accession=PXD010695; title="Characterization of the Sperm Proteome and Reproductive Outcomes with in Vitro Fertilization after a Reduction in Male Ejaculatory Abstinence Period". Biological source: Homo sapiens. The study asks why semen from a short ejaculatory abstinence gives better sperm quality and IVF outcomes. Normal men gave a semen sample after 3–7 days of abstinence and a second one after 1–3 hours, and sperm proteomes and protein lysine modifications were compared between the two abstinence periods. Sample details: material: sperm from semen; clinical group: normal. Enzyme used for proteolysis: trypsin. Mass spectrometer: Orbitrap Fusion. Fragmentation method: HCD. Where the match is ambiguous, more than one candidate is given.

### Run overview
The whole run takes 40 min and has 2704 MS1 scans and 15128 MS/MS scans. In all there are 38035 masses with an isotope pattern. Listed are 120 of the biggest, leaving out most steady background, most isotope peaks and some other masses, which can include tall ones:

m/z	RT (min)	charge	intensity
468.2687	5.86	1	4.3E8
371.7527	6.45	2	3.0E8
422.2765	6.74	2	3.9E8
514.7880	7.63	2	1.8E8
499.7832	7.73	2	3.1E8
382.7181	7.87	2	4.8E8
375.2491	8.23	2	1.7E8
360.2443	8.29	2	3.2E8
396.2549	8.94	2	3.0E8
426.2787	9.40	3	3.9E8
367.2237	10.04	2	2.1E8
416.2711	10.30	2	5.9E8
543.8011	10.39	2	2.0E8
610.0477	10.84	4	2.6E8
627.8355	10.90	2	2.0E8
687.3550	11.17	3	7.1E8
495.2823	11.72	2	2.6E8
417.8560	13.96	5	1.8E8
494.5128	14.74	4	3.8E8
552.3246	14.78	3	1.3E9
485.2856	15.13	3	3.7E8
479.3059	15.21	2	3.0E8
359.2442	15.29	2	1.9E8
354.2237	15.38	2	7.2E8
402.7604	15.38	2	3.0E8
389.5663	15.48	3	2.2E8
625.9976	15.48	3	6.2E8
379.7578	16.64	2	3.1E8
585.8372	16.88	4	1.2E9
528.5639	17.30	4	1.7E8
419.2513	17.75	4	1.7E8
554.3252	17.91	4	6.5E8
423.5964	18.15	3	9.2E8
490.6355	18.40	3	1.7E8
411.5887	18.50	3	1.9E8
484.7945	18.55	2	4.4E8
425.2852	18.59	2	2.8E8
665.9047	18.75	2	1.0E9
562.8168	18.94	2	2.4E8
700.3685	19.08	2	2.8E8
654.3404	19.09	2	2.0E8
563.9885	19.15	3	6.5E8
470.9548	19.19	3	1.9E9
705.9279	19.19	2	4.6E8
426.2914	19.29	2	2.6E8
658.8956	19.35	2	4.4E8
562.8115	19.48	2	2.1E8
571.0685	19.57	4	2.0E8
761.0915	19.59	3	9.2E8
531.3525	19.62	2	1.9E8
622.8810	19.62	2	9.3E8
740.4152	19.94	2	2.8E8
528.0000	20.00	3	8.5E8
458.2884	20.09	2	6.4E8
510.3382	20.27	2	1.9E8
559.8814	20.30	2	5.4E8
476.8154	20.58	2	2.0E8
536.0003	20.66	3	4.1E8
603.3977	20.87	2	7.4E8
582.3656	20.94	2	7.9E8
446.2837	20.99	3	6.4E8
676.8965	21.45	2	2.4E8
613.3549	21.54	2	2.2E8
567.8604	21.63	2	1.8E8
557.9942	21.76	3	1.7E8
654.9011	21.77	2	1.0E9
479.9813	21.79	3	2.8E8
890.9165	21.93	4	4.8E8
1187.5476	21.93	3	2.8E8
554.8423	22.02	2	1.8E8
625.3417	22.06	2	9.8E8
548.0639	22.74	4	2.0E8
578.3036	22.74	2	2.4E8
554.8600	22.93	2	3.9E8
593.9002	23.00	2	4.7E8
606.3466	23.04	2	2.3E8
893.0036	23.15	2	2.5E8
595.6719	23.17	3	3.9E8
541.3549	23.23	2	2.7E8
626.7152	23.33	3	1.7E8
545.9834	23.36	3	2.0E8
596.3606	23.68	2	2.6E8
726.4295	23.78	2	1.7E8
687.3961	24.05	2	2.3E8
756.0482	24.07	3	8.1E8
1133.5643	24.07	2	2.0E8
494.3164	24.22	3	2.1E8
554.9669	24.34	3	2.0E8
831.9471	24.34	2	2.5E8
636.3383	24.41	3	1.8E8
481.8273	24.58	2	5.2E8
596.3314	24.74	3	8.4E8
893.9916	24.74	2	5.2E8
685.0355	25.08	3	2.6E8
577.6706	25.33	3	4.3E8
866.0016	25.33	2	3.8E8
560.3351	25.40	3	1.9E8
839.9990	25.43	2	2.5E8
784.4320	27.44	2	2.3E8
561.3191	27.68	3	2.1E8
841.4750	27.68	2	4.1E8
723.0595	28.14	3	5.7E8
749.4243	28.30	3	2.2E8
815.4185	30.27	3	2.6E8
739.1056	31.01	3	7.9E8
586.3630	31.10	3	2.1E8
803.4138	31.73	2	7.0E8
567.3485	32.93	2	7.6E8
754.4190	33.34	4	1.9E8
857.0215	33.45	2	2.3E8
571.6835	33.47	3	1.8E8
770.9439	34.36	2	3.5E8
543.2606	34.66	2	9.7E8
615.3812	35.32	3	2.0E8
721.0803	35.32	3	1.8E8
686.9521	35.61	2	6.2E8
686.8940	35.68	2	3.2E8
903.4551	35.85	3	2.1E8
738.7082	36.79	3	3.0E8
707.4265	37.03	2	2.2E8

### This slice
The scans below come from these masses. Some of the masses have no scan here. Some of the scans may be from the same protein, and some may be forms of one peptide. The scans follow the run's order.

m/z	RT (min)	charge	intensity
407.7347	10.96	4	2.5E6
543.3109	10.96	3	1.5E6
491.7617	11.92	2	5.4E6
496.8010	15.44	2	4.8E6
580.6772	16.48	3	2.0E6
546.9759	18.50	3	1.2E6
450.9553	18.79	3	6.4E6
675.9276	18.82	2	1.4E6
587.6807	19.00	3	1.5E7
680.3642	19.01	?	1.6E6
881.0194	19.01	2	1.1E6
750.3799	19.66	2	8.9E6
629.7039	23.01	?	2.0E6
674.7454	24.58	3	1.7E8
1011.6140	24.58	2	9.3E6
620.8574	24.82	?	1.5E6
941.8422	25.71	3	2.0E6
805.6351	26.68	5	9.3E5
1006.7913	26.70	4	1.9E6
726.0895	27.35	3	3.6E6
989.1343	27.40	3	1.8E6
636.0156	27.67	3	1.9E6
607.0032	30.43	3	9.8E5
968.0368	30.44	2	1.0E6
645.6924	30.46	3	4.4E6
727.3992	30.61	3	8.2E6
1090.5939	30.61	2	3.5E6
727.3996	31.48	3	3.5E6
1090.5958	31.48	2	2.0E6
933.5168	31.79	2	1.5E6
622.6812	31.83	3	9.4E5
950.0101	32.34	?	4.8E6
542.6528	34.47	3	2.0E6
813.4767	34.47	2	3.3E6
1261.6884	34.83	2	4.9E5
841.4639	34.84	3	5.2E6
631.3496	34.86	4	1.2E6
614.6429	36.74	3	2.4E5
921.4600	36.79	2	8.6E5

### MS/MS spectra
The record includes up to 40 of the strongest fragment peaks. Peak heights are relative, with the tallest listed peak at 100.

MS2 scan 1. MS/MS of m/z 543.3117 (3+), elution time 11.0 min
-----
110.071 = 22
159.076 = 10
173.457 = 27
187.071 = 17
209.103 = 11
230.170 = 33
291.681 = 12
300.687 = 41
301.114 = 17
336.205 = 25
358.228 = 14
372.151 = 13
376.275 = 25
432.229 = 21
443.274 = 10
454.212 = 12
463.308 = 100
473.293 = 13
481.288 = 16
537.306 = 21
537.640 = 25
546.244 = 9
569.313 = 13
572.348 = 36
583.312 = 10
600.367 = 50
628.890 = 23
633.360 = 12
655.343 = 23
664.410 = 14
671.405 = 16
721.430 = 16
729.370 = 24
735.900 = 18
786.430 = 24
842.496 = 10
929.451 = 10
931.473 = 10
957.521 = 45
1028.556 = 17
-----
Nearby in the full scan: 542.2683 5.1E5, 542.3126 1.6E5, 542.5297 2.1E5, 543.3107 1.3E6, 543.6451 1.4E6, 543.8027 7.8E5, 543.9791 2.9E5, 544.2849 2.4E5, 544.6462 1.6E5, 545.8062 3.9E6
Candidates:
#1 GENALK[+229.1629]DAHSK[+229.1629] (very high, 99%)
Identified fragments: 110.071 -> immonium H | 159.076 -> a2 | 187.071 -> b2 | 209.103 -> internal-AH | 230.170 -> cleaved tag | 291.681 -> y3-H2O 2+ | 300.687 -> y3 2+ | 301.114 -> b3 | 336.205 -> y4 2+ | 372.151 -> b4 | 376.275 -> y1 | 443.274 -> y8 3+ | 463.308 -> y2 | 473.293 -> internal-K[+229.1629]D | 481.288 -> y9 3+ | 537.306 -> precursor-H2O 3+ | 537.640 -> precursor-NH3 3+ | 572.348 -> y6 2+ | 583.312 -> b9 2+ | 600.367 -> y3 | 628.890 -> y7 2+ | 664.410 -> y8 2+ | 671.405 -> y4 | 721.430 -> y9 2+ | 786.430 -> y5 | 842.496 -> b6 | 957.521 -> b7 | 1028.556 -> b8

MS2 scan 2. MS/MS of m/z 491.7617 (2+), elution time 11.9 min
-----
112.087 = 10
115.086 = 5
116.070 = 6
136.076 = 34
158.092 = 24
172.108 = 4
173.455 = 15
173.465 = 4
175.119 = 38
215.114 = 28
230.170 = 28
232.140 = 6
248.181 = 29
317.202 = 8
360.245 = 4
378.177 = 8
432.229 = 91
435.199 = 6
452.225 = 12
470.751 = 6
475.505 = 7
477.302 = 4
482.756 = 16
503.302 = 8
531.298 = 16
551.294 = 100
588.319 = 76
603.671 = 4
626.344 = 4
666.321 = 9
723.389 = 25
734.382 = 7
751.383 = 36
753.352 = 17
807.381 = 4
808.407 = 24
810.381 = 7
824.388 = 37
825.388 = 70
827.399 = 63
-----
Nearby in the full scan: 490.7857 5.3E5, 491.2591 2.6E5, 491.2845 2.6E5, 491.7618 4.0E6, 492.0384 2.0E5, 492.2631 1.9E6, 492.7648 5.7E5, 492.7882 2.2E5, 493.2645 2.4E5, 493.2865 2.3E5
Candidates:
#1 [+229.1629]-SDVGYGR (very high, 99%)
Identified fragments: 112.087 -> immonium R-NH3 | 136.076 -> immonium Y | 158.092 -> y1-NH3 | 175.119 -> y1 | 215.114 -> y2-NH3 | 230.170 -> cleaved tag | 232.140 -> y2 | 317.202 -> b1 | 378.177 -> y3-NH3 | 432.229 -> b2 | 435.199 -> y4-NH3 | 452.225 -> y4 | 482.756 -> precursor-H2O 2+ | 503.302 -> a3 | 531.298 -> b3 | 551.294 -> y5 | 588.319 -> b4 | 666.321 -> y6 | 723.389 -> a5 | 751.383 -> b5 | 808.407 -> b6

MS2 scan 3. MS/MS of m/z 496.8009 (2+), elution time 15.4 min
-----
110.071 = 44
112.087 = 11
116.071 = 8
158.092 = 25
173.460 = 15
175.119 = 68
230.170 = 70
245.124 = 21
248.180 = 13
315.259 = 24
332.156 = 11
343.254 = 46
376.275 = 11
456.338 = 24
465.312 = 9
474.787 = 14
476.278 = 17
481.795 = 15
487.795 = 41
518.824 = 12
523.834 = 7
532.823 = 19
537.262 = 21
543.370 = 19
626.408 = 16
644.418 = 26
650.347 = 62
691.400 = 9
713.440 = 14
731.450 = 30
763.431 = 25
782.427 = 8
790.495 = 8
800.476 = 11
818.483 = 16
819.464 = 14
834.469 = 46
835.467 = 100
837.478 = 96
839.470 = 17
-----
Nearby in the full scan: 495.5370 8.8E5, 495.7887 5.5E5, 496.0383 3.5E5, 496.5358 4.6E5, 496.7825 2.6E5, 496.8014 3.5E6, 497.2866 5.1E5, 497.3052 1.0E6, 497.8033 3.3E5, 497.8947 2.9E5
Candidates:
#1 [+229.1629]-IISTSSR (very high, 99%)
Identified fragments: 112.087 -> immonium R-NH3 | 158.092 -> y1-NH3 | 175.119 -> y1 | 230.170 -> cleaved tag | 245.124 -> y2-NH3 | 315.259 -> a1 | 332.156 -> y3-NH3 | 343.254 -> b1 | 456.338 -> b2 | 487.795 -> precursor-H2O 2+ | 537.262 -> y5 | 543.370 -> b3 | 626.408 -> b4-H2O | 644.418 -> b4 | 650.347 -> y6 | 713.440 -> b5-H2O | 731.450 -> b5 | 800.476 -> b6-H2O | 818.483 -> b6

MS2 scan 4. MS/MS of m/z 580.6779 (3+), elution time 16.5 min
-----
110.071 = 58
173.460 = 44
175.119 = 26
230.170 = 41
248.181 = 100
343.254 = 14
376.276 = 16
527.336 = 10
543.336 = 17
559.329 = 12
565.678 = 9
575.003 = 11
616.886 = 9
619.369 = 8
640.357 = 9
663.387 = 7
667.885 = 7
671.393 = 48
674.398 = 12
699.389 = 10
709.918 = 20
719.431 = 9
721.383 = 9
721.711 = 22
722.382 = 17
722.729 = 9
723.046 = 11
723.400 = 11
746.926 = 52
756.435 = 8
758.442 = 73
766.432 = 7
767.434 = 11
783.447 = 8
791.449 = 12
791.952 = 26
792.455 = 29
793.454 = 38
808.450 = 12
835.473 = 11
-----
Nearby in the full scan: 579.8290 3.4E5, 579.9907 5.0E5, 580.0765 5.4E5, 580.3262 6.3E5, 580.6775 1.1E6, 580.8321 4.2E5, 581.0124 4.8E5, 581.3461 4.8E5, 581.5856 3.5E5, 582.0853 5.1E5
Candidates: unknown

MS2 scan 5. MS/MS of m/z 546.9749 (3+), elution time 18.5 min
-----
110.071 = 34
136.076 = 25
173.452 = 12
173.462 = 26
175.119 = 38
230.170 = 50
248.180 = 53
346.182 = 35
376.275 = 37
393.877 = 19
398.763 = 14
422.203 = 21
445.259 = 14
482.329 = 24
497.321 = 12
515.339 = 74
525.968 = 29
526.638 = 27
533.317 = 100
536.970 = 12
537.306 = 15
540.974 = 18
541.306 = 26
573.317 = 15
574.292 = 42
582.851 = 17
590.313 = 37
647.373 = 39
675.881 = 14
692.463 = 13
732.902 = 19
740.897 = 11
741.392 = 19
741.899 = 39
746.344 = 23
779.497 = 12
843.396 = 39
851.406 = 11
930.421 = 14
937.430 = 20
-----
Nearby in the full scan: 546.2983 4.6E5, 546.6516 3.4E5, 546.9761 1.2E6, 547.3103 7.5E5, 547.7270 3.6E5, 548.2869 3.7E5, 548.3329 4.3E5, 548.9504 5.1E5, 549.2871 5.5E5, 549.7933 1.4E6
Candidates:
#1 [+229.1629]-LRPLSPGDVEGNR (very high, 99%)
Identified fragments: 175.119 -> y1 | 230.170 -> cleaved tag | 346.182 -> y3 | 398.763 -> b5 2+ | 422.203 -> y8 2+ | 482.329 -> b2-NH3 | 533.317 -> b8 2+ | 540.974 -> precursor-H2O 3+ | 541.306 -> precursor-NH3 3+ | 574.292 -> y5 | 582.851 -> b9 2+ | 647.373 -> b10 2+ | 675.881 -> b11 2+ | 692.463 -> b4-NH3 | 732.902 -> b12 2+ | 746.344 -> y7 | 779.497 -> b5-NH3 | 843.396 -> y8 | 930.421 -> y9

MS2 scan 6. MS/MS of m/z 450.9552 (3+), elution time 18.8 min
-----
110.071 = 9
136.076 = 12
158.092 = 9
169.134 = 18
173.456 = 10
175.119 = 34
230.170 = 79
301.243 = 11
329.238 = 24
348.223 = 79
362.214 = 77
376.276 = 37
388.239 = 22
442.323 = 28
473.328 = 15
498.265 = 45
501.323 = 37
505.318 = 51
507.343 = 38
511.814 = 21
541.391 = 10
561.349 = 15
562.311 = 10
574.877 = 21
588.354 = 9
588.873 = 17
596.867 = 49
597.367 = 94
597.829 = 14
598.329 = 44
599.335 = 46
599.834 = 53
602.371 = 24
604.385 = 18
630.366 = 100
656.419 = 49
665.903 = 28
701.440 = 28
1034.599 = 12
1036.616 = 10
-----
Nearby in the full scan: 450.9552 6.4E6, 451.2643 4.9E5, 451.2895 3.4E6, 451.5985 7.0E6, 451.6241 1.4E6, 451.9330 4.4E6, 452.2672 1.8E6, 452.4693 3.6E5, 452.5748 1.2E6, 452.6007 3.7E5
Candidates:
#1 [+229.1629]-VIVDK[+229.1629]YR (very high, 99%)
Identified fragments: 136.076 -> immonium Y | 158.092 -> y1-NH3 | 175.119 -> y1 | 230.170 -> cleaved tag | 301.243 -> a1 | 329.238 -> b1 | 348.223 -> y3 2+ | 442.323 -> b2 | 507.343 -> b5 2+ | 511.814 -> y6 2+ | 541.391 -> b3 | 588.873 -> b6 2+ | 656.419 -> b4

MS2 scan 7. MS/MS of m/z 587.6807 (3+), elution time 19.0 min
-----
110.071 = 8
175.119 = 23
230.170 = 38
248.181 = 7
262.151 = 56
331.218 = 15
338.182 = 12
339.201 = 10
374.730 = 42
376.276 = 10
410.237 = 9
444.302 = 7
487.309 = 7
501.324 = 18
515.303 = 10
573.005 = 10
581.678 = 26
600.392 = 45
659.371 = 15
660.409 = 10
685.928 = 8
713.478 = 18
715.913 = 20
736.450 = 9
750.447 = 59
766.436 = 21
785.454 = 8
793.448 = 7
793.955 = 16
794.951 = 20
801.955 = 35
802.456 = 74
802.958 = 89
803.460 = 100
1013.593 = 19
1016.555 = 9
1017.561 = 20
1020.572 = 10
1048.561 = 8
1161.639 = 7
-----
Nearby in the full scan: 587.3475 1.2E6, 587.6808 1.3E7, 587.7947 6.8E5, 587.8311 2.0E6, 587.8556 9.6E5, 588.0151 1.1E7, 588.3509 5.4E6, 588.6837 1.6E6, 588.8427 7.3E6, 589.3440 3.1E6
Candidates:
#1 [+229.1629]-TLGVIANDK[+229.1629]ESR (very high, 99%)
Identified fragments: 175.119 -> y1 | 230.170 -> cleaved tag | 262.151 -> y2 | 331.218 -> b1 | 374.730 -> y4 2+ | 444.302 -> b2 | 487.309 -> internal-K[+229.1629]E | 501.324 -> b3 | 581.678 -> precursor-H2O 3+ | 600.392 -> b4 | 659.371 -> y10 2+ | 685.928 -> b9 2+ | 713.478 -> b5 | 715.913 -> y11 2+ | 750.447 -> b10 2+ | 785.454 -> b11-NH3 2+ | 793.955 -> b11 2+ | 1013.593 -> b8 | 1048.561 -> y7 | 1161.639 -> y8

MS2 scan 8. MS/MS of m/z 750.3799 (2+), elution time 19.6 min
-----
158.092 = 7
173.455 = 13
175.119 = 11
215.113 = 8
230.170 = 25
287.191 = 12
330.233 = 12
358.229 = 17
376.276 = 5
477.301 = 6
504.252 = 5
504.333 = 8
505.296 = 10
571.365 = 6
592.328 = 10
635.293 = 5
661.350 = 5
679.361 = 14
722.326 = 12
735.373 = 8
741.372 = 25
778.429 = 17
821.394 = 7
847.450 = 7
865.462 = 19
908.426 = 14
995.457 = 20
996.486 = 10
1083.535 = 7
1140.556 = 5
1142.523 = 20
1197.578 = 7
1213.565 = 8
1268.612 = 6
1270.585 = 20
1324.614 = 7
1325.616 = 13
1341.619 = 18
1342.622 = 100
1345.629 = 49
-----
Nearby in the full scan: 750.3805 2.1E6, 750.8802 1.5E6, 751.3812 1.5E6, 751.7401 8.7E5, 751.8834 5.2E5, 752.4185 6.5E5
Candidates:
#1 [+229.1629]-GAFSSVSMSGGAGR (very high, 99%)
Identified fragments: 158.092 -> y1-NH3 | 175.119 -> y1 | 215.113 -> y2-NH3 | 230.170 -> cleaved tag | 287.191 -> b1 | 330.233 -> a2 | 358.229 -> b2 | 477.301 -> a3 | 504.252 -> y6 | 505.296 -> b3 | 592.328 -> b4 | 635.293 -> y7 | 661.350 -> b5-H2O | 679.361 -> b5 | 722.326 -> y8 | 741.372 -> precursor-H2O 2+ | 778.429 -> b6 | 821.394 -> y9 | 847.450 -> b7-H2O | 865.462 -> b7 | 908.426 -> y10 | 995.457 -> y11 | 1083.535 -> b9 | 1140.556 -> b10 | 1142.523 -> y12 | 1197.578 -> b11 | 1213.565 -> y13 | 1268.612 -> b12

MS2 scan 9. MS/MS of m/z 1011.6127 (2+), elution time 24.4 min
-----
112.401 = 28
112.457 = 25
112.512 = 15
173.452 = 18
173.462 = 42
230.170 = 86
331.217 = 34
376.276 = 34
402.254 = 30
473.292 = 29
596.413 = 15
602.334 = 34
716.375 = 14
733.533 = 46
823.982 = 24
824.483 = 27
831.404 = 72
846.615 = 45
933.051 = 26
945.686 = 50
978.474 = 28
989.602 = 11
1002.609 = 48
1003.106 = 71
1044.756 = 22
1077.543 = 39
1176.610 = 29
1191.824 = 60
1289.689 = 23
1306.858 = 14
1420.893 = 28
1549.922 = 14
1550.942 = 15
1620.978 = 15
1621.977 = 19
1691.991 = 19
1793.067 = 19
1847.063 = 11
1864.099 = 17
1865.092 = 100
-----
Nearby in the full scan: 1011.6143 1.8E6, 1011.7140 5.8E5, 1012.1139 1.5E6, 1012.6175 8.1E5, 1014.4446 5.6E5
Candidates:
#1 [+229.1629]-TAAENDFVVLK[+229.1629]K[+229.1629] (very high, 99%)
Identified fragments: 230.170 -> cleaved tag | 331.217 -> b1 | 376.276 -> y1 | 402.254 -> b2 | 473.292 -> b3 | 596.413 -> y6 2+ | 602.334 -> b4 | 716.375 -> b5 | 733.533 -> y2 | 823.982 -> b11 2+ | 824.483 -> b11 2+ isotope | 831.404 -> b6 | 846.615 -> y3 | 945.686 -> y4 | 978.474 -> b7 | 1002.609 -> precursor-H2O 2+ | 1003.106 -> precursor-NH3 2+ | 1044.756 -> y5 | 1077.543 -> b8 | 1176.610 -> b9 | 1191.824 -> y6 | 1289.689 -> b10 | 1306.858 -> y7 | 1420.893 -> y8 | 1549.922 -> y9 | 1620.978 -> y10 | 1621.977 -> y10 isotope

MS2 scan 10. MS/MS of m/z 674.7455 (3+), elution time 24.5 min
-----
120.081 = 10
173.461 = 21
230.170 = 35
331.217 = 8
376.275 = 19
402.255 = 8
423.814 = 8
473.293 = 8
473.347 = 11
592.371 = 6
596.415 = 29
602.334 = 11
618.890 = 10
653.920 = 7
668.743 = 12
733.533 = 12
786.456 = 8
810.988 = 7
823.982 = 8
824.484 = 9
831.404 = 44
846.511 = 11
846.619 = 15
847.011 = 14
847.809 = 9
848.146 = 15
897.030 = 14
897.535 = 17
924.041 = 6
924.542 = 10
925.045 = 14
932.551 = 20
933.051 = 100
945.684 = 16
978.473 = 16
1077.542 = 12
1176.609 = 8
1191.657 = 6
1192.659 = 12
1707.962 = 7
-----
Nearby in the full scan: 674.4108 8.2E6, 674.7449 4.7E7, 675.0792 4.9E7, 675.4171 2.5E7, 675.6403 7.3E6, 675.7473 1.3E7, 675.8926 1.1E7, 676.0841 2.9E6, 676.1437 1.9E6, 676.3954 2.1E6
Same neutral mass as scan 9, in a different charge state and at about the same time. The peaks in common include that scan's b8, b9, b11 2+, y1, y2, y3, y4 and y6 2+.
Candidates:
#1 [+229.1629]-TAAENDFVVLK[+229.1629]K[+229.1629] (very high, 99%)
Identified fragments: 120.081 -> immonium F | 230.170 -> cleaved tag | 331.217 -> b1 | 376.275 -> y1 | 402.255 -> b2 | 423.814 -> y3 2+ | 473.293 -> b3 | 473.347 -> y4 2+ | 596.415 -> y6 2+ | 602.334 -> b4 | 668.743 -> precursor-H2O 3+ | 733.533 -> y2 | 810.988 -> y10 2+ | 823.982 -> b11 2+ | 824.484 -> b11 2+ isotope | 831.404 -> b6 | 846.511 -> y11 2+ | 846.619 -> y3 | 847.011 -> y11 2+ isotope | 945.684 -> y4 | 978.473 -> b7 | 1077.542 -> b8 | 1176.609 -> b9

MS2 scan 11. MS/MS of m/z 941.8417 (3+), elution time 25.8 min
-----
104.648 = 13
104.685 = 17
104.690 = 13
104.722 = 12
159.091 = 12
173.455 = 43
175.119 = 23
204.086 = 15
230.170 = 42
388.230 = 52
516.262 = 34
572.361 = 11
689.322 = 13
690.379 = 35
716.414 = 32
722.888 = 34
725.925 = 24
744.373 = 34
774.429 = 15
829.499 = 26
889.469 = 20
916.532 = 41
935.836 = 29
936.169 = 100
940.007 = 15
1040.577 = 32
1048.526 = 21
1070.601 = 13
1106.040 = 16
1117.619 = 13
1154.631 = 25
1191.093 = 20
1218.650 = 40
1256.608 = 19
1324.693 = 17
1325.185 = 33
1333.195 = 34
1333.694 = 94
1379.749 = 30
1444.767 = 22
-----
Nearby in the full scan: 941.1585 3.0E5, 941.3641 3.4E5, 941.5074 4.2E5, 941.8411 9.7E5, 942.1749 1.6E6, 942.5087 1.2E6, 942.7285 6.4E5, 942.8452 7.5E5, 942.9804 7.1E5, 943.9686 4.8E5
Candidates:
#1 [+229.1629]-NGDLDEVK[+229.1629]DYVAK[+229.1629]GEDVNR (high, 90%)
Identified fragments: 175.119 -> y1 | 230.170 -> cleaved tag | 388.230 -> y3 | 516.262 -> b3 | 572.361 -> internal-VK[+229.1629]D | 689.322 -> y6 | 690.379 -> y10 2+ | 722.888 -> b9 2+ | 744.373 -> b5 | 889.469 -> b12 2+ | 935.836 -> precursor-H2O 3+ | 936.169 -> precursor-NH3 3+ | 1040.577 -> y14 2+ | 1117.619 -> y8 | 1154.631 -> y16 2+ | 1218.650 -> b16 2+ | 1379.749 -> y10 | 1444.767 -> b9

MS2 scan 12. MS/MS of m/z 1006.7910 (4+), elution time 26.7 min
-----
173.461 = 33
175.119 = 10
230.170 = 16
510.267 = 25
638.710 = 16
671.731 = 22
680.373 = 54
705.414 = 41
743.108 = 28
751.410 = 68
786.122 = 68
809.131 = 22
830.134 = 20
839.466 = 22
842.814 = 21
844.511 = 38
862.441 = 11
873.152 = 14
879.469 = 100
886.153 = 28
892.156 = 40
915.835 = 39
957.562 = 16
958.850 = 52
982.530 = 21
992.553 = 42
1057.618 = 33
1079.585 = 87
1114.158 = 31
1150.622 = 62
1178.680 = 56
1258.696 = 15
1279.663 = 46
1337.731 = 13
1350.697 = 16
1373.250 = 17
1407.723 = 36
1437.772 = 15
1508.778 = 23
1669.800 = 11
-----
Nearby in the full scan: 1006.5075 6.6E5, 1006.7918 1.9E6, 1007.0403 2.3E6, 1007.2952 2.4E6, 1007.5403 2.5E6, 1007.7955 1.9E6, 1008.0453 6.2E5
Candidates:
#1 [+229.1629]-K[+229.1629]VEGQLGC[+57.0215]K[+229.1629]PEVTIEC[+57.0215]TGAEASIQAGIYATR (very high, 99%)
Identified fragments: 175.119 -> y1 | 230.170 -> cleaved tag | 510.267 -> y4 | 638.710 -> b11 3+ | 671.731 -> b12 3+ | 680.373 -> y6 | 705.414 -> b13 3+ | 743.108 -> b14 3+ | 751.410 -> y7 | 786.122 -> b15 3+ | 839.466 -> b16 3+ | 844.511 -> b9 2+ | 862.441 -> y8-NH3 | 873.152 -> b17 3+ | 879.469 -> y8 | 892.156 -> b18 3+ | 915.835 -> b19 3+ | 957.562 -> b11 2+ | 958.850 -> b20 3+ | 982.530 -> b21 3+ | 992.553 -> y9 | 1057.618 -> b13 2+ | 1079.585 -> y10 | 1114.158 -> b14 2+ | 1150.622 -> y11 | 1178.680 -> b15 2+ | 1258.696 -> b16 2+ | 1279.663 -> y12 | 1337.731 -> b18 2+ | 1350.697 -> y13 | 1373.250 -> b19 2+ | 1407.723 -> y14 | 1437.772 -> b20 2+ | 1508.778 -> y15

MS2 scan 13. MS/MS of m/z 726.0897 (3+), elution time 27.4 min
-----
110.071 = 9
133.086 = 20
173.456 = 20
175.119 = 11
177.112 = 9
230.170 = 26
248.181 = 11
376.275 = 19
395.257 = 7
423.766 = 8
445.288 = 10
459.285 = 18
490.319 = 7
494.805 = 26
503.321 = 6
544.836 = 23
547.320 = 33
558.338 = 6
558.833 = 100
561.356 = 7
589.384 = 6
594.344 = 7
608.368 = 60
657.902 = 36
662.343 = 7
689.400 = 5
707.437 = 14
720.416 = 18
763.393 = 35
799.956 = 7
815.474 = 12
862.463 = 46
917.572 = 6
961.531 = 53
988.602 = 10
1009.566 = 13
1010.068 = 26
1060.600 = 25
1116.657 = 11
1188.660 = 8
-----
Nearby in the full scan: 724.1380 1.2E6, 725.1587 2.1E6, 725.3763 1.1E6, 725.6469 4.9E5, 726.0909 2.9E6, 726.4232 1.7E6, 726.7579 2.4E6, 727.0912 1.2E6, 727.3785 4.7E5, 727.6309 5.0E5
Candidates:
#1 [+229.1629]-K[+229.1629]AMGAAQVVVTDLSATR (very high, 99%)
Identified fragments: 175.119 -> y1 | 230.170 -> cleaved tag | 395.257 -> b3 2+ | 423.766 -> b4 2+ | 459.285 -> b5 2+ | 494.805 -> b6 2+ | 547.320 -> y5 | 558.833 -> b7 2+ | 608.368 -> b8 2+ | 657.902 -> b9 2+ | 662.343 -> y6 | 707.437 -> b10 2+ | 720.416 -> precursor-NH3 3+ | 763.393 -> y7 | 815.474 -> b12 2+ | 862.463 -> y8 | 917.572 -> b5 | 961.531 -> y9 | 988.602 -> b6 | 1060.600 -> y10 | 1116.657 -> b7 | 1188.660 -> y11

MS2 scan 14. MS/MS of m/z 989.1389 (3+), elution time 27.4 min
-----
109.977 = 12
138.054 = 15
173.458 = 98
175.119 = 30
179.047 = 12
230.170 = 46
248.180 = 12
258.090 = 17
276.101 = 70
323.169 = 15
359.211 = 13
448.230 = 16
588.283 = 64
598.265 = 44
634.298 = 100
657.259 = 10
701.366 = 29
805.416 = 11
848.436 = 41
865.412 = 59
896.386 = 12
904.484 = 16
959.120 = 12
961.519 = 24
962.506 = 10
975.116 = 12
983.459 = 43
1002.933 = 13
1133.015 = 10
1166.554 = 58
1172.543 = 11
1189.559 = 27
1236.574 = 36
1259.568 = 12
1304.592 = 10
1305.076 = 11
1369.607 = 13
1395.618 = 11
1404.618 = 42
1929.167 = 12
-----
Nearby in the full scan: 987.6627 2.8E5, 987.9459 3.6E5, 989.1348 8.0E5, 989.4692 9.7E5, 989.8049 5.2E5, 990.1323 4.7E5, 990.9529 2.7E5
Candidates:
#1 [+229.1629]-ENDLFLC[+57.0215]DTNTC[+57.0215]K[+229.1629]FDGEC[+57.0215]LR (very high, 99%)
Identified fragments: 175.119 -> y1 | 230.170 -> cleaved tag | 359.211 -> b1 | 448.230 -> y3 | 588.283 -> b3 | 634.298 -> y5 | 701.366 -> b4 | 848.436 -> b5 | 865.412 -> y12 2+ | 896.386 -> y7 | 961.519 -> b6 | 983.459 -> precursor-NH3 3+ | 1002.933 -> y14 2+ | 1133.015 -> y16 2+ | 1166.554 -> b15 2+ | 1189.559 -> y17 2+ | 1236.574 -> b8 | 1259.568 -> b17 2+

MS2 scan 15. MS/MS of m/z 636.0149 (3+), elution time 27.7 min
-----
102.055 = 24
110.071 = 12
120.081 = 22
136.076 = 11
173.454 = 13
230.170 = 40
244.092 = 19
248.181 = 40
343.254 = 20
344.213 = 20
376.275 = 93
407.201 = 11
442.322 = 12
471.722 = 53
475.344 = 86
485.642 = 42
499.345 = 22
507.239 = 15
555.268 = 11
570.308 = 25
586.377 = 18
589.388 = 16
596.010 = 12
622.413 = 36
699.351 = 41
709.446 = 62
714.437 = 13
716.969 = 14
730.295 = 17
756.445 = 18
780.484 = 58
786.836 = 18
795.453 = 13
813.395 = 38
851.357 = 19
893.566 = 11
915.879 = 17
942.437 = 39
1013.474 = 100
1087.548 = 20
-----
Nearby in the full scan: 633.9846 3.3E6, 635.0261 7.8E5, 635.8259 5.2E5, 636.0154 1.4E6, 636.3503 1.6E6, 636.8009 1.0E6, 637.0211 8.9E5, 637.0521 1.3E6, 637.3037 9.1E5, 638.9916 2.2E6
Candidates:
#1 [+229.1629]-NPEENEAIASFVK[+229.1629] (very high, 99%)
Identified fragments: 102.055 -> immonium E | 120.081 -> immonium F | 230.170 -> cleaved tag | 244.092 -> internal-EN | 344.213 -> b1 | 376.275 -> y1 | 475.344 -> y2 | 570.308 -> b3 | 622.413 -> y3 | 699.351 -> b4 | 709.446 -> y4 | 780.484 -> y5 | 813.395 -> b5 | 893.566 -> y6 | 942.437 -> b6 | 1013.474 -> b7

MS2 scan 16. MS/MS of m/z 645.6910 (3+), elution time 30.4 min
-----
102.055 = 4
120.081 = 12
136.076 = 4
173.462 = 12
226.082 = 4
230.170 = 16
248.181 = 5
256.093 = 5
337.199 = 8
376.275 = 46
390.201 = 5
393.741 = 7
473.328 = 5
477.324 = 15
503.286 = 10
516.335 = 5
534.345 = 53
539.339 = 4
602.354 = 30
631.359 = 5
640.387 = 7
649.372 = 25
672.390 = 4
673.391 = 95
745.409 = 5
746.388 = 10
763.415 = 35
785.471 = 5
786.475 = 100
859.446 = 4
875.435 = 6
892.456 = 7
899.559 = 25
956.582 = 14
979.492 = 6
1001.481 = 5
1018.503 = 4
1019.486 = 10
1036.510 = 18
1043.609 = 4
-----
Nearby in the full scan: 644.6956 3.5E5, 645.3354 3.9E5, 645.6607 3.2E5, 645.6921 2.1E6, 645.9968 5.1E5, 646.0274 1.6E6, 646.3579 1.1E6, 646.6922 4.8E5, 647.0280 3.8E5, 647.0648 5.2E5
Candidates:
#1 [+229.1629]-C[+57.0215]LVALLGSENDGTK[+229.1629] (very high, 99%)
Identified fragments: 102.055 -> immonium E | 230.170 -> cleaved tag | 376.275 -> y1 | 390.201 -> b1 | 477.324 -> y2 | 503.286 -> b2 | 516.335 -> y3-H2O | 534.345 -> y3 | 602.354 -> b3 | 631.359 -> y4-H2O | 649.372 -> y4 | 673.391 -> b4 | 745.409 -> y5-H2O | 746.388 -> y5-NH3 | 763.415 -> y5 | 786.475 -> b5 | 875.435 -> y6-NH3 | 892.456 -> y6 | 899.559 -> b6 | 956.582 -> b7 | 979.492 -> y7 | 1018.503 -> y8-H2O | 1019.486 -> y8-NH3 | 1036.510 -> y8 | 1043.609 -> b8

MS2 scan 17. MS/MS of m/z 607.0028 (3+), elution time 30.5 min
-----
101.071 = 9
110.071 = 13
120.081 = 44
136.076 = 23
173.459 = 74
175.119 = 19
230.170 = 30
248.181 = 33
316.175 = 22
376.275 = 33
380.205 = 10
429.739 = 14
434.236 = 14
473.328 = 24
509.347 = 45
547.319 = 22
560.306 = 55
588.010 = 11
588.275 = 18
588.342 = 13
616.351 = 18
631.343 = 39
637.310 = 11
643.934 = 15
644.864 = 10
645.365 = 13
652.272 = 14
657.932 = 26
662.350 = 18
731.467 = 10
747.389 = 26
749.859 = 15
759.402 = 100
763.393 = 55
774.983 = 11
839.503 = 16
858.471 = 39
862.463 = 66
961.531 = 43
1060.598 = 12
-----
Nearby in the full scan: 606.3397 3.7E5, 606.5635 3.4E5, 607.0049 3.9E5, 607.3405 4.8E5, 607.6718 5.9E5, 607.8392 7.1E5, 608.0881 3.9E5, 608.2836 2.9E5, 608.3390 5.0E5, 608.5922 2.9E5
Compared with scan 13, this peptide measures about 357.26 Da lighter. Recurring here: scan 13's y1, y5, y6, y7, y8, y9 and y10. Moved by the same mass: that scan's b5 to 560.306 (b4 here), b6 to 631.343 (b5 here), b7 to 759.402 (b6 here).
Candidates:
#1 [+229.1629]-AMGAAQVVVTDLSATR (very high, 99%)
Identified fragments: 101.071 -> immonium Q | 175.119 -> y1 | 230.170 -> cleaved tag | 434.236 -> y4 | 547.319 -> y5 | 560.306 -> b4 | 631.343 -> b5 | 662.350 -> y6 | 759.402 -> b6 | 763.393 -> y7 | 858.471 -> b7 | 862.463 -> y8 | 961.531 -> y9 | 1060.598 -> y10

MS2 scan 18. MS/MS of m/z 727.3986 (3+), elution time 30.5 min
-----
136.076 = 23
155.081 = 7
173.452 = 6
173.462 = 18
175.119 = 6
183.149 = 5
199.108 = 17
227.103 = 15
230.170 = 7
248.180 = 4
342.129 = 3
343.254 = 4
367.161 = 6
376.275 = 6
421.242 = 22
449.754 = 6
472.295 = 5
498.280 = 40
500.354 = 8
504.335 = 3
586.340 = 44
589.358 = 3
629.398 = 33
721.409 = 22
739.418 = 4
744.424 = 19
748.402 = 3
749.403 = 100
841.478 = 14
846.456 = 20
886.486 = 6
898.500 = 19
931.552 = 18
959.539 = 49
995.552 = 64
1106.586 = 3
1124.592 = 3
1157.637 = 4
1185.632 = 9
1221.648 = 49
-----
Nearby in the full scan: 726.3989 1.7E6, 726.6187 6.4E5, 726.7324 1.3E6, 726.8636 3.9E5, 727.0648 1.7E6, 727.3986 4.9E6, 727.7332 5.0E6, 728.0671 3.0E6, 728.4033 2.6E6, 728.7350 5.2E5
Candidates:
#1 [+229.1629]-LENYPIPEPGPN[+0.9840]EVLLR (very high, 99%)
Identified fragments: 136.076 -> immonium Y | 155.081 -> internal-PG | 175.119 -> y1 | 199.108 -> internal-PE-CO | 227.103 -> internal-PE | 230.170 -> cleaved tag | 342.129 -> internal-PN[+0.9840]E | 343.254 -> b1 | 367.161 -> internal-PGPN[+0.9840] | 421.242 -> y7 2+ | 449.754 -> y8 2+ | 472.295 -> b2 | 498.280 -> y9 2+ | 500.354 -> y4 | 586.340 -> b3 | 629.398 -> y5 | 721.409 -> a4 | 744.424 -> y6 | 749.403 -> b4 | 841.478 -> y7 | 846.456 -> b5 | 898.500 -> y8 | 959.539 -> b6 | 995.552 -> y9 | 1106.586 -> y10-H2O | 1124.592 -> y10 | 1157.637 -> a8 | 1185.632 -> b8 | 1221.648 -> y11

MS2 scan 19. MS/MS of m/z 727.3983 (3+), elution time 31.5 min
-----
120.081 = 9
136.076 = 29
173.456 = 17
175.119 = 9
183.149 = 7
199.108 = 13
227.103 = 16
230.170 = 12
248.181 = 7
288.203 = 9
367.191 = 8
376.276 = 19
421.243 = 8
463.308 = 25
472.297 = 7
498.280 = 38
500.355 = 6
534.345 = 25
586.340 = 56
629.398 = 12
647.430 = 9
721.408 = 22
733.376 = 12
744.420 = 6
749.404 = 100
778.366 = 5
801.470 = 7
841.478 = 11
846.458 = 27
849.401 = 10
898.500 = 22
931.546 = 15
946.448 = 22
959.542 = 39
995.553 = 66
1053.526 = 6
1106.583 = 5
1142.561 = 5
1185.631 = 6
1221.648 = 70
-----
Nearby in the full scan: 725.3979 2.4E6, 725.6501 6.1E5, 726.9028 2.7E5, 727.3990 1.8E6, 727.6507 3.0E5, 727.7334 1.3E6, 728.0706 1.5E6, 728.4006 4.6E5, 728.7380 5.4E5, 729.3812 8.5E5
Same precursor as scan 18. Recurring here: that scan's y5, y6, y7, y7 2+, y8, y9, y9 2+ and y11.
Candidates:
#1 [+229.1629]-LENYPIPEPGPN[+0.9840]EVLLR (very high, 99%)
Identified fragments: 136.076 -> immonium Y | 175.119 -> y1 | 199.108 -> internal-PE-CO | 227.103 -> internal-PE | 230.170 -> cleaved tag | 288.203 -> y2 | 421.243 -> y7 2+ | 472.297 -> b2 | 498.280 -> y9 2+ | 500.355 -> y4 | 586.340 -> b3 | 629.398 -> y5 | 721.408 -> a4 | 744.420 -> y6 | 749.404 -> b4 | 841.478 -> y7 | 846.458 -> b5 | 898.500 -> y8 | 931.546 -> a6 | 959.542 -> b6 | 995.553 -> y9 | 1106.583 -> y10-H2O | 1185.631 -> b8 | 1221.648 -> y11

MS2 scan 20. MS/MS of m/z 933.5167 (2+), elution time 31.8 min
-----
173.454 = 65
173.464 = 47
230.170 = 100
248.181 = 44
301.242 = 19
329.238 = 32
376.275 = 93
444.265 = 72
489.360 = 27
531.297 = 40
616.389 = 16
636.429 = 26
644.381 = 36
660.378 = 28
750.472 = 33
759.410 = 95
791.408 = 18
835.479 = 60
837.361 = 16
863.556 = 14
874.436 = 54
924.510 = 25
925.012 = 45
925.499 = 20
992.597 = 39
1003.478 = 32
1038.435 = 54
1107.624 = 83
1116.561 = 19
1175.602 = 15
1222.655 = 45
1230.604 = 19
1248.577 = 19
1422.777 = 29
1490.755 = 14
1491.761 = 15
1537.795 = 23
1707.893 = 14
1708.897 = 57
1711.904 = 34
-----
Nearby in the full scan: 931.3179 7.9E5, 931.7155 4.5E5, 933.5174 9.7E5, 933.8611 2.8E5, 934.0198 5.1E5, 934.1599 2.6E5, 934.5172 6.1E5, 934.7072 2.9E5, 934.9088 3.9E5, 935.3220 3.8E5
Candidates:
#1 [+229.1629]-VDSLN[+0.9840]DEINFLK[+229.1629] (very high, 99%)
Identified fragments: 230.170 -> cleaved tag | 301.242 -> a1 | 329.238 -> b1 | 376.275 -> y1 | 444.265 -> b2 | 489.360 -> y2 | 531.297 -> b3 | 616.389 -> a4 | 636.429 -> y3 | 644.381 -> b4 | 750.472 -> y4 | 759.410 -> b5 | 863.556 -> y5 | 874.436 -> b6 | 924.510 -> precursor-H2O 2+ | 925.012 -> precursor-NH3 2+ | 992.597 -> y6 | 1003.478 -> b7 | 1107.624 -> y7 | 1116.561 -> b8 | 1222.655 -> y8 | 1230.604 -> b9 | 1422.777 -> y10 | 1490.755 -> b11 | 1491.761 -> b11 isotope | 1537.795 -> y11

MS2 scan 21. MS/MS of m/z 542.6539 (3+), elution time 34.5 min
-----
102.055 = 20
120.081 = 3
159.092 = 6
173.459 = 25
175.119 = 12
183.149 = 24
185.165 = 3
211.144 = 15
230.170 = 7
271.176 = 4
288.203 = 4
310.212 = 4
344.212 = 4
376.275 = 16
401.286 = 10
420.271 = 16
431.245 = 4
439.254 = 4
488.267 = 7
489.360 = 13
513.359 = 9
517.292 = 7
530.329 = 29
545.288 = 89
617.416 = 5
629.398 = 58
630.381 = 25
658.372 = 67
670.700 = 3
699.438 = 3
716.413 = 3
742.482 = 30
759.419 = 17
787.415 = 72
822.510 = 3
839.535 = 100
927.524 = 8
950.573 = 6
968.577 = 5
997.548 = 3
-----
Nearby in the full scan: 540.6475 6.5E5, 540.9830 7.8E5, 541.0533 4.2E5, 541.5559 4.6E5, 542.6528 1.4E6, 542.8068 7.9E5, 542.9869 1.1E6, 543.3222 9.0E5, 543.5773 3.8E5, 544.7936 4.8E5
Candidates:
#1 [+229.1629]-NSGGLEPLVELLR (very high, 99%)
Identified fragments: 102.055 -> immonium E | 175.119 -> y1 | 183.149 -> internal-PL-CO | 211.144 -> internal-PL | 230.170 -> cleaved tag | 271.176 -> y2-NH3 | 288.203 -> y2 | 310.212 -> internal-PLV | 344.212 -> b1 | 401.286 -> y3 | 420.271 -> y7 2+ | 431.245 -> b2 | 439.254 -> internal-EPLV | 488.267 -> b3 | 517.292 -> a4 | 530.329 -> y4 | 545.288 -> b4 | 629.398 -> y5 | 630.381 -> a5 | 658.372 -> b5 | 742.482 -> y6 | 759.419 -> a6 | 787.415 -> b6 | 822.510 -> y7-NH3 | 839.535 -> y7 | 950.573 -> y8-H2O | 968.577 -> y8 | 997.548 -> b8

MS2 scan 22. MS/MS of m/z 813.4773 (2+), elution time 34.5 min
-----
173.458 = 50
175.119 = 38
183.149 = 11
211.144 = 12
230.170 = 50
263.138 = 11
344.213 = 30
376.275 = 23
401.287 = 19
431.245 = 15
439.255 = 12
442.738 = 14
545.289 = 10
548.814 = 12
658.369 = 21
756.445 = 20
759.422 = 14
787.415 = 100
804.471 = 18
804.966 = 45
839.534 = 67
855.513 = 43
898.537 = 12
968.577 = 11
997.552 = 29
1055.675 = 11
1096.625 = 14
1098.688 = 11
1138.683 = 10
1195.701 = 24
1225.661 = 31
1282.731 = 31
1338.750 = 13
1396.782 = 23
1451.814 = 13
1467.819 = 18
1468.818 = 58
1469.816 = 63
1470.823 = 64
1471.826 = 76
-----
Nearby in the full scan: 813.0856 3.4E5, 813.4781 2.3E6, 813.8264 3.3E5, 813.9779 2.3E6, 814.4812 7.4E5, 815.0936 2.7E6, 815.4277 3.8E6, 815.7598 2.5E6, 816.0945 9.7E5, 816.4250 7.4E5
Same neutral mass as scan 21, at another charge and at about the same time. Recurring here: that scan's b4, b5, b6, b8, y1, y3, y7 and y8.
Candidates:
#1 [+229.1629]-NSGGLEPLVELLR (very high, 99%)
Identified fragments: 175.119 -> y1 | 183.149 -> internal-PL-CO | 211.144 -> internal-PL | 230.170 -> cleaved tag | 344.213 -> b1 | 401.287 -> y3 | 431.245 -> b2 | 439.255 -> internal-EPLV | 545.289 -> b4 | 658.369 -> b5 | 759.422 -> a6 | 787.415 -> b6 | 804.471 -> precursor-H2O 2+ | 804.966 -> precursor-NH3 2+ | 839.534 -> y7 | 968.577 -> y8 | 997.552 -> b8 | 1096.625 -> b9 | 1138.683 -> y10 | 1195.701 -> y11 | 1225.661 -> b10 | 1282.731 -> y12 | 1338.750 -> b11

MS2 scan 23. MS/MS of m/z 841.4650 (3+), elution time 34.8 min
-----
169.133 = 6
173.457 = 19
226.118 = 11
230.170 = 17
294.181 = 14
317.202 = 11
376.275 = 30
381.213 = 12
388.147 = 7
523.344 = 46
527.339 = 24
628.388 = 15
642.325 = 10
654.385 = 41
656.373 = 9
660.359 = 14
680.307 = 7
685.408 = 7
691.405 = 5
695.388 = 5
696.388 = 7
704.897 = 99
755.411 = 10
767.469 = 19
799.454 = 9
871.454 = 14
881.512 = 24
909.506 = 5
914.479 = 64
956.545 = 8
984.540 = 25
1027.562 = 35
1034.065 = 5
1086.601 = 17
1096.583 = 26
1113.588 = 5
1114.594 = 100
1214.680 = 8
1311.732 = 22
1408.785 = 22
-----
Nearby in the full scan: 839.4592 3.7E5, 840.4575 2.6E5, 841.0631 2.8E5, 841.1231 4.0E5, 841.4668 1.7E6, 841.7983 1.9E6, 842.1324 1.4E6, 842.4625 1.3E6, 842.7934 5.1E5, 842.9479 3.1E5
Candidates:
#1 [+229.1629]-SPITGNDLSPPVSFNLMFK[+229.1629] (very high, 99%)
Identified fragments: 230.170 -> cleaved tag | 294.181 -> internal-PPV | 317.202 -> b1 | 376.275 -> y1 | 381.213 -> internal-SPPV | 388.147 -> internal-TGND | 523.344 -> y2 | 527.339 -> b3 | 628.388 -> b4 | 642.325 -> internal-PPVSFN | 654.385 -> y3 | 656.373 -> y9 2+ | 685.408 -> b5 | 696.388 -> y10-NH3 2+ | 704.897 -> y10 2+ | 767.469 -> y4 | 799.454 -> b6 | 881.512 -> y5 | 914.479 -> b7 | 1027.562 -> b8 | 1086.601 -> a9 | 1096.583 -> b9-H2O | 1114.594 -> b9 | 1214.680 -> y8 | 1311.732 -> y9 | 1408.785 -> y10

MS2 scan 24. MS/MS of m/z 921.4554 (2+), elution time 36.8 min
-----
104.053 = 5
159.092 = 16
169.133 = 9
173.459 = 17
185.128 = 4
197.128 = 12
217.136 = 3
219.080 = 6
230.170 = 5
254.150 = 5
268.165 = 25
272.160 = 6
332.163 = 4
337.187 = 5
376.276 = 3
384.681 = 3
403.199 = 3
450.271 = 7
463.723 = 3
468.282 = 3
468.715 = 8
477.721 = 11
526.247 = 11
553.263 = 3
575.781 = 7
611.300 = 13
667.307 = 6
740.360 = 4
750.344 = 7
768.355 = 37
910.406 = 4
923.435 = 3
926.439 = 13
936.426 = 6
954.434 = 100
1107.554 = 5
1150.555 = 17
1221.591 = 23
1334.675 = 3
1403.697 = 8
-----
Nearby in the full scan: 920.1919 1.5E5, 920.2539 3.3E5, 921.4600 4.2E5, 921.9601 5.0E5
Candidates:
#1 [+229.1629]-YC[+57.0215]NTWPVAISMLAS (high, 90%)
Identified fragments: 104.053 -> immonium M | 159.092 -> immonium W | 169.133 -> internal-PV-CO | 185.128 -> internal-AI | 197.128 -> internal-PV | 219.080 -> internal-SM | 230.170 -> cleaved tag | 268.165 -> internal-PVA | 272.160 -> y3-H2O | 332.163 -> internal-ISM | 403.199 -> y4-H2O | 468.282 -> internal-PVAIS | 553.263 -> b2 | 667.307 -> b3 | 740.360 -> a4 | 750.344 -> b4-H2O | 768.355 -> b4 | 926.439 -> a5 | 936.426 -> b5-H2O | 954.434 -> b5 | 1150.555 -> b7 | 1221.591 -> b8 | 1334.675 -> b9 | 1403.697 -> b10-H2O

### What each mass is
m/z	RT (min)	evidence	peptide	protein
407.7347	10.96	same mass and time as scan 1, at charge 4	GENALK[+229.1629]DAHSK[+229.1629]	KRT4 (or a close relative), a contaminant
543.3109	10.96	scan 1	GENALK[+229.1629]DAHSK[+229.1629]	KRT4 (or a close relative), a contaminant
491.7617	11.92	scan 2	[+229.1629]-SDVGYGR	ARMC3
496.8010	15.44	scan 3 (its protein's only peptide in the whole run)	[+229.1629]-IISTSSR	BSCL2 (or a close relative) (rests on one peptide)
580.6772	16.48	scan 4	unassigned	-
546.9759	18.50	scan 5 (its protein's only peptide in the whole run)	[+229.1629]-LRPLSPGDVEGNR	ABHD16B (rests on one peptide)
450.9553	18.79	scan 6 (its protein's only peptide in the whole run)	[+229.1629]-VIVDK[+229.1629]YR	CNP (rests on one peptide)
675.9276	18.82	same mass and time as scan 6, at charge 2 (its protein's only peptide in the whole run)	[+229.1629]-VIVDK[+229.1629]YR	CNP (rests on one peptide)
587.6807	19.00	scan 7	[+229.1629]-TLGVIANDK[+229.1629]ESR	ARMC3
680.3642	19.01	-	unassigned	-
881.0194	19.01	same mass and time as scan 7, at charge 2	[+229.1629]-TLGVIANDK[+229.1629]ESR	ARMC3
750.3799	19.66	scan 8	[+229.1629]-GAFSSVSMSGGAGR	KRT4 (or a close relative), a contaminant
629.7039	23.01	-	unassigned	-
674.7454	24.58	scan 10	[+229.1629]-TAAENDFVVLK[+229.1629]K[+229.1629]	KRT4 (or a close relative), a contaminant
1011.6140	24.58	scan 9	[+229.1629]-TAAENDFVVLK[+229.1629]K[+229.1629]	KRT4 (or a close relative), a contaminant
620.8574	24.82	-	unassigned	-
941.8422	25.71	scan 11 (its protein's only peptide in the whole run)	[+229.1629]-NGDLDEVK[+229.1629]DYVAK[+229.1629]GEDVNR	MTPN (rests on one peptide)
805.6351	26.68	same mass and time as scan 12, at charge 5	[+229.1629]-K[+229.1629]VEGQLGC[+57.0215]K[+229.1629]PEVTIEC[+57.0215]TGAEASIQAGIYATR	SORD
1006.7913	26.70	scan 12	[+229.1629]-K[+229.1629]VEGQLGC[+57.0215]K[+229.1629]PEVTIEC[+57.0215]TGAEASIQAGIYATR	SORD
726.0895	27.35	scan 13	[+229.1629]-K[+229.1629]AMGAAQVVVTDLSATR	SORD
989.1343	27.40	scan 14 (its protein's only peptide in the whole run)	[+229.1629]-ENDLFLC[+57.0215]DTNTC[+57.0215]K[+229.1629]FDGEC[+57.0215]LR	TMEFF2 (rests on one peptide)
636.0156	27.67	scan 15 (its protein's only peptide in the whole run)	[+229.1629]-NPEENEAIASFVK[+229.1629]	SFTPA1 (or a close relative) (rests on one peptide)
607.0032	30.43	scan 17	[+229.1629]-AMGAAQVVVTDLSATR	SORD
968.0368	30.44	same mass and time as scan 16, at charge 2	[+229.1629]-C[+57.0215]LVALLGSENDGTK[+229.1629]	ARMC3
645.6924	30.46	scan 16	[+229.1629]-C[+57.0215]LVALLGSENDGTK[+229.1629]	ARMC3
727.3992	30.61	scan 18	[+229.1629]-LENYPIPEPGPN[+0.9840]EVLLR	SORD
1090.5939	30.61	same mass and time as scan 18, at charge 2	[+229.1629]-LENYPIPEPGPN[+0.9840]EVLLR	SORD
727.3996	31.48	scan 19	[+229.1629]-LENYPIPEPGPN[+0.9840]EVLLR	SORD
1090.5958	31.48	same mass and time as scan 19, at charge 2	[+229.1629]-LENYPIPEPGPN[+0.9840]EVLLR	SORD
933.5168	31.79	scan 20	[+229.1629]-VDSLN[+0.9840]DEINFLK[+229.1629]	KRT4 (or a close relative), a contaminant
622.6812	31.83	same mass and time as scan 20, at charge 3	[+229.1629]-VDSLN[+0.9840]DEINFLK[+229.1629]	KRT4 (or a close relative), a contaminant
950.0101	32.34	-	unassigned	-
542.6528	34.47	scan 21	[+229.1629]-NSGGLEPLVELLR	ARMC3
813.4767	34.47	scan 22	[+229.1629]-NSGGLEPLVELLR	ARMC3
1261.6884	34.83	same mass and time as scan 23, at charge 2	[+229.1629]-SPITGNDLSPPVSFNLMFK[+229.1629]	GARS1
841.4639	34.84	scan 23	[+229.1629]-SPITGNDLSPPVSFNLMFK[+229.1629]	GARS1
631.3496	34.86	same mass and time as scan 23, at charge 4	[+229.1629]-SPITGNDLSPPVSFNLMFK[+229.1629]	GARS1
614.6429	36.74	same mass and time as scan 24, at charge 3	[+229.1629]-YC[+57.0215]NTWPVAISMLAS	SORD
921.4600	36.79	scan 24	[+229.1629]-YC[+57.0215]NTWPVAISMLAS	SORD

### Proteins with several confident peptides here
- Scans 1, 8, 9, 10 and 20: 4 peptides of Keratin, type II cytoskeletal 4 (KRT4, P19013), a common contaminant. These scans cover residues 28-41, 235-246, 262-273 and 390-400 of its 520 residues.
- Scans 2, 7, 16, 21 and 22: 4 peptides of Armadillo repeat-containing protein 3 (ARMC3, Q5W041). These scans cover residues 214-225, 320-333, 478-490 and 620-626 of its 872 residues.
- Scans 12, 13, 17, 18, 19 and 24: 5 peptides of Sorbitol dehydrogenase (SORD, Q00796). These scans cover residues 22-38, 193-209, 235-265 and 300-313 of its 357 residues.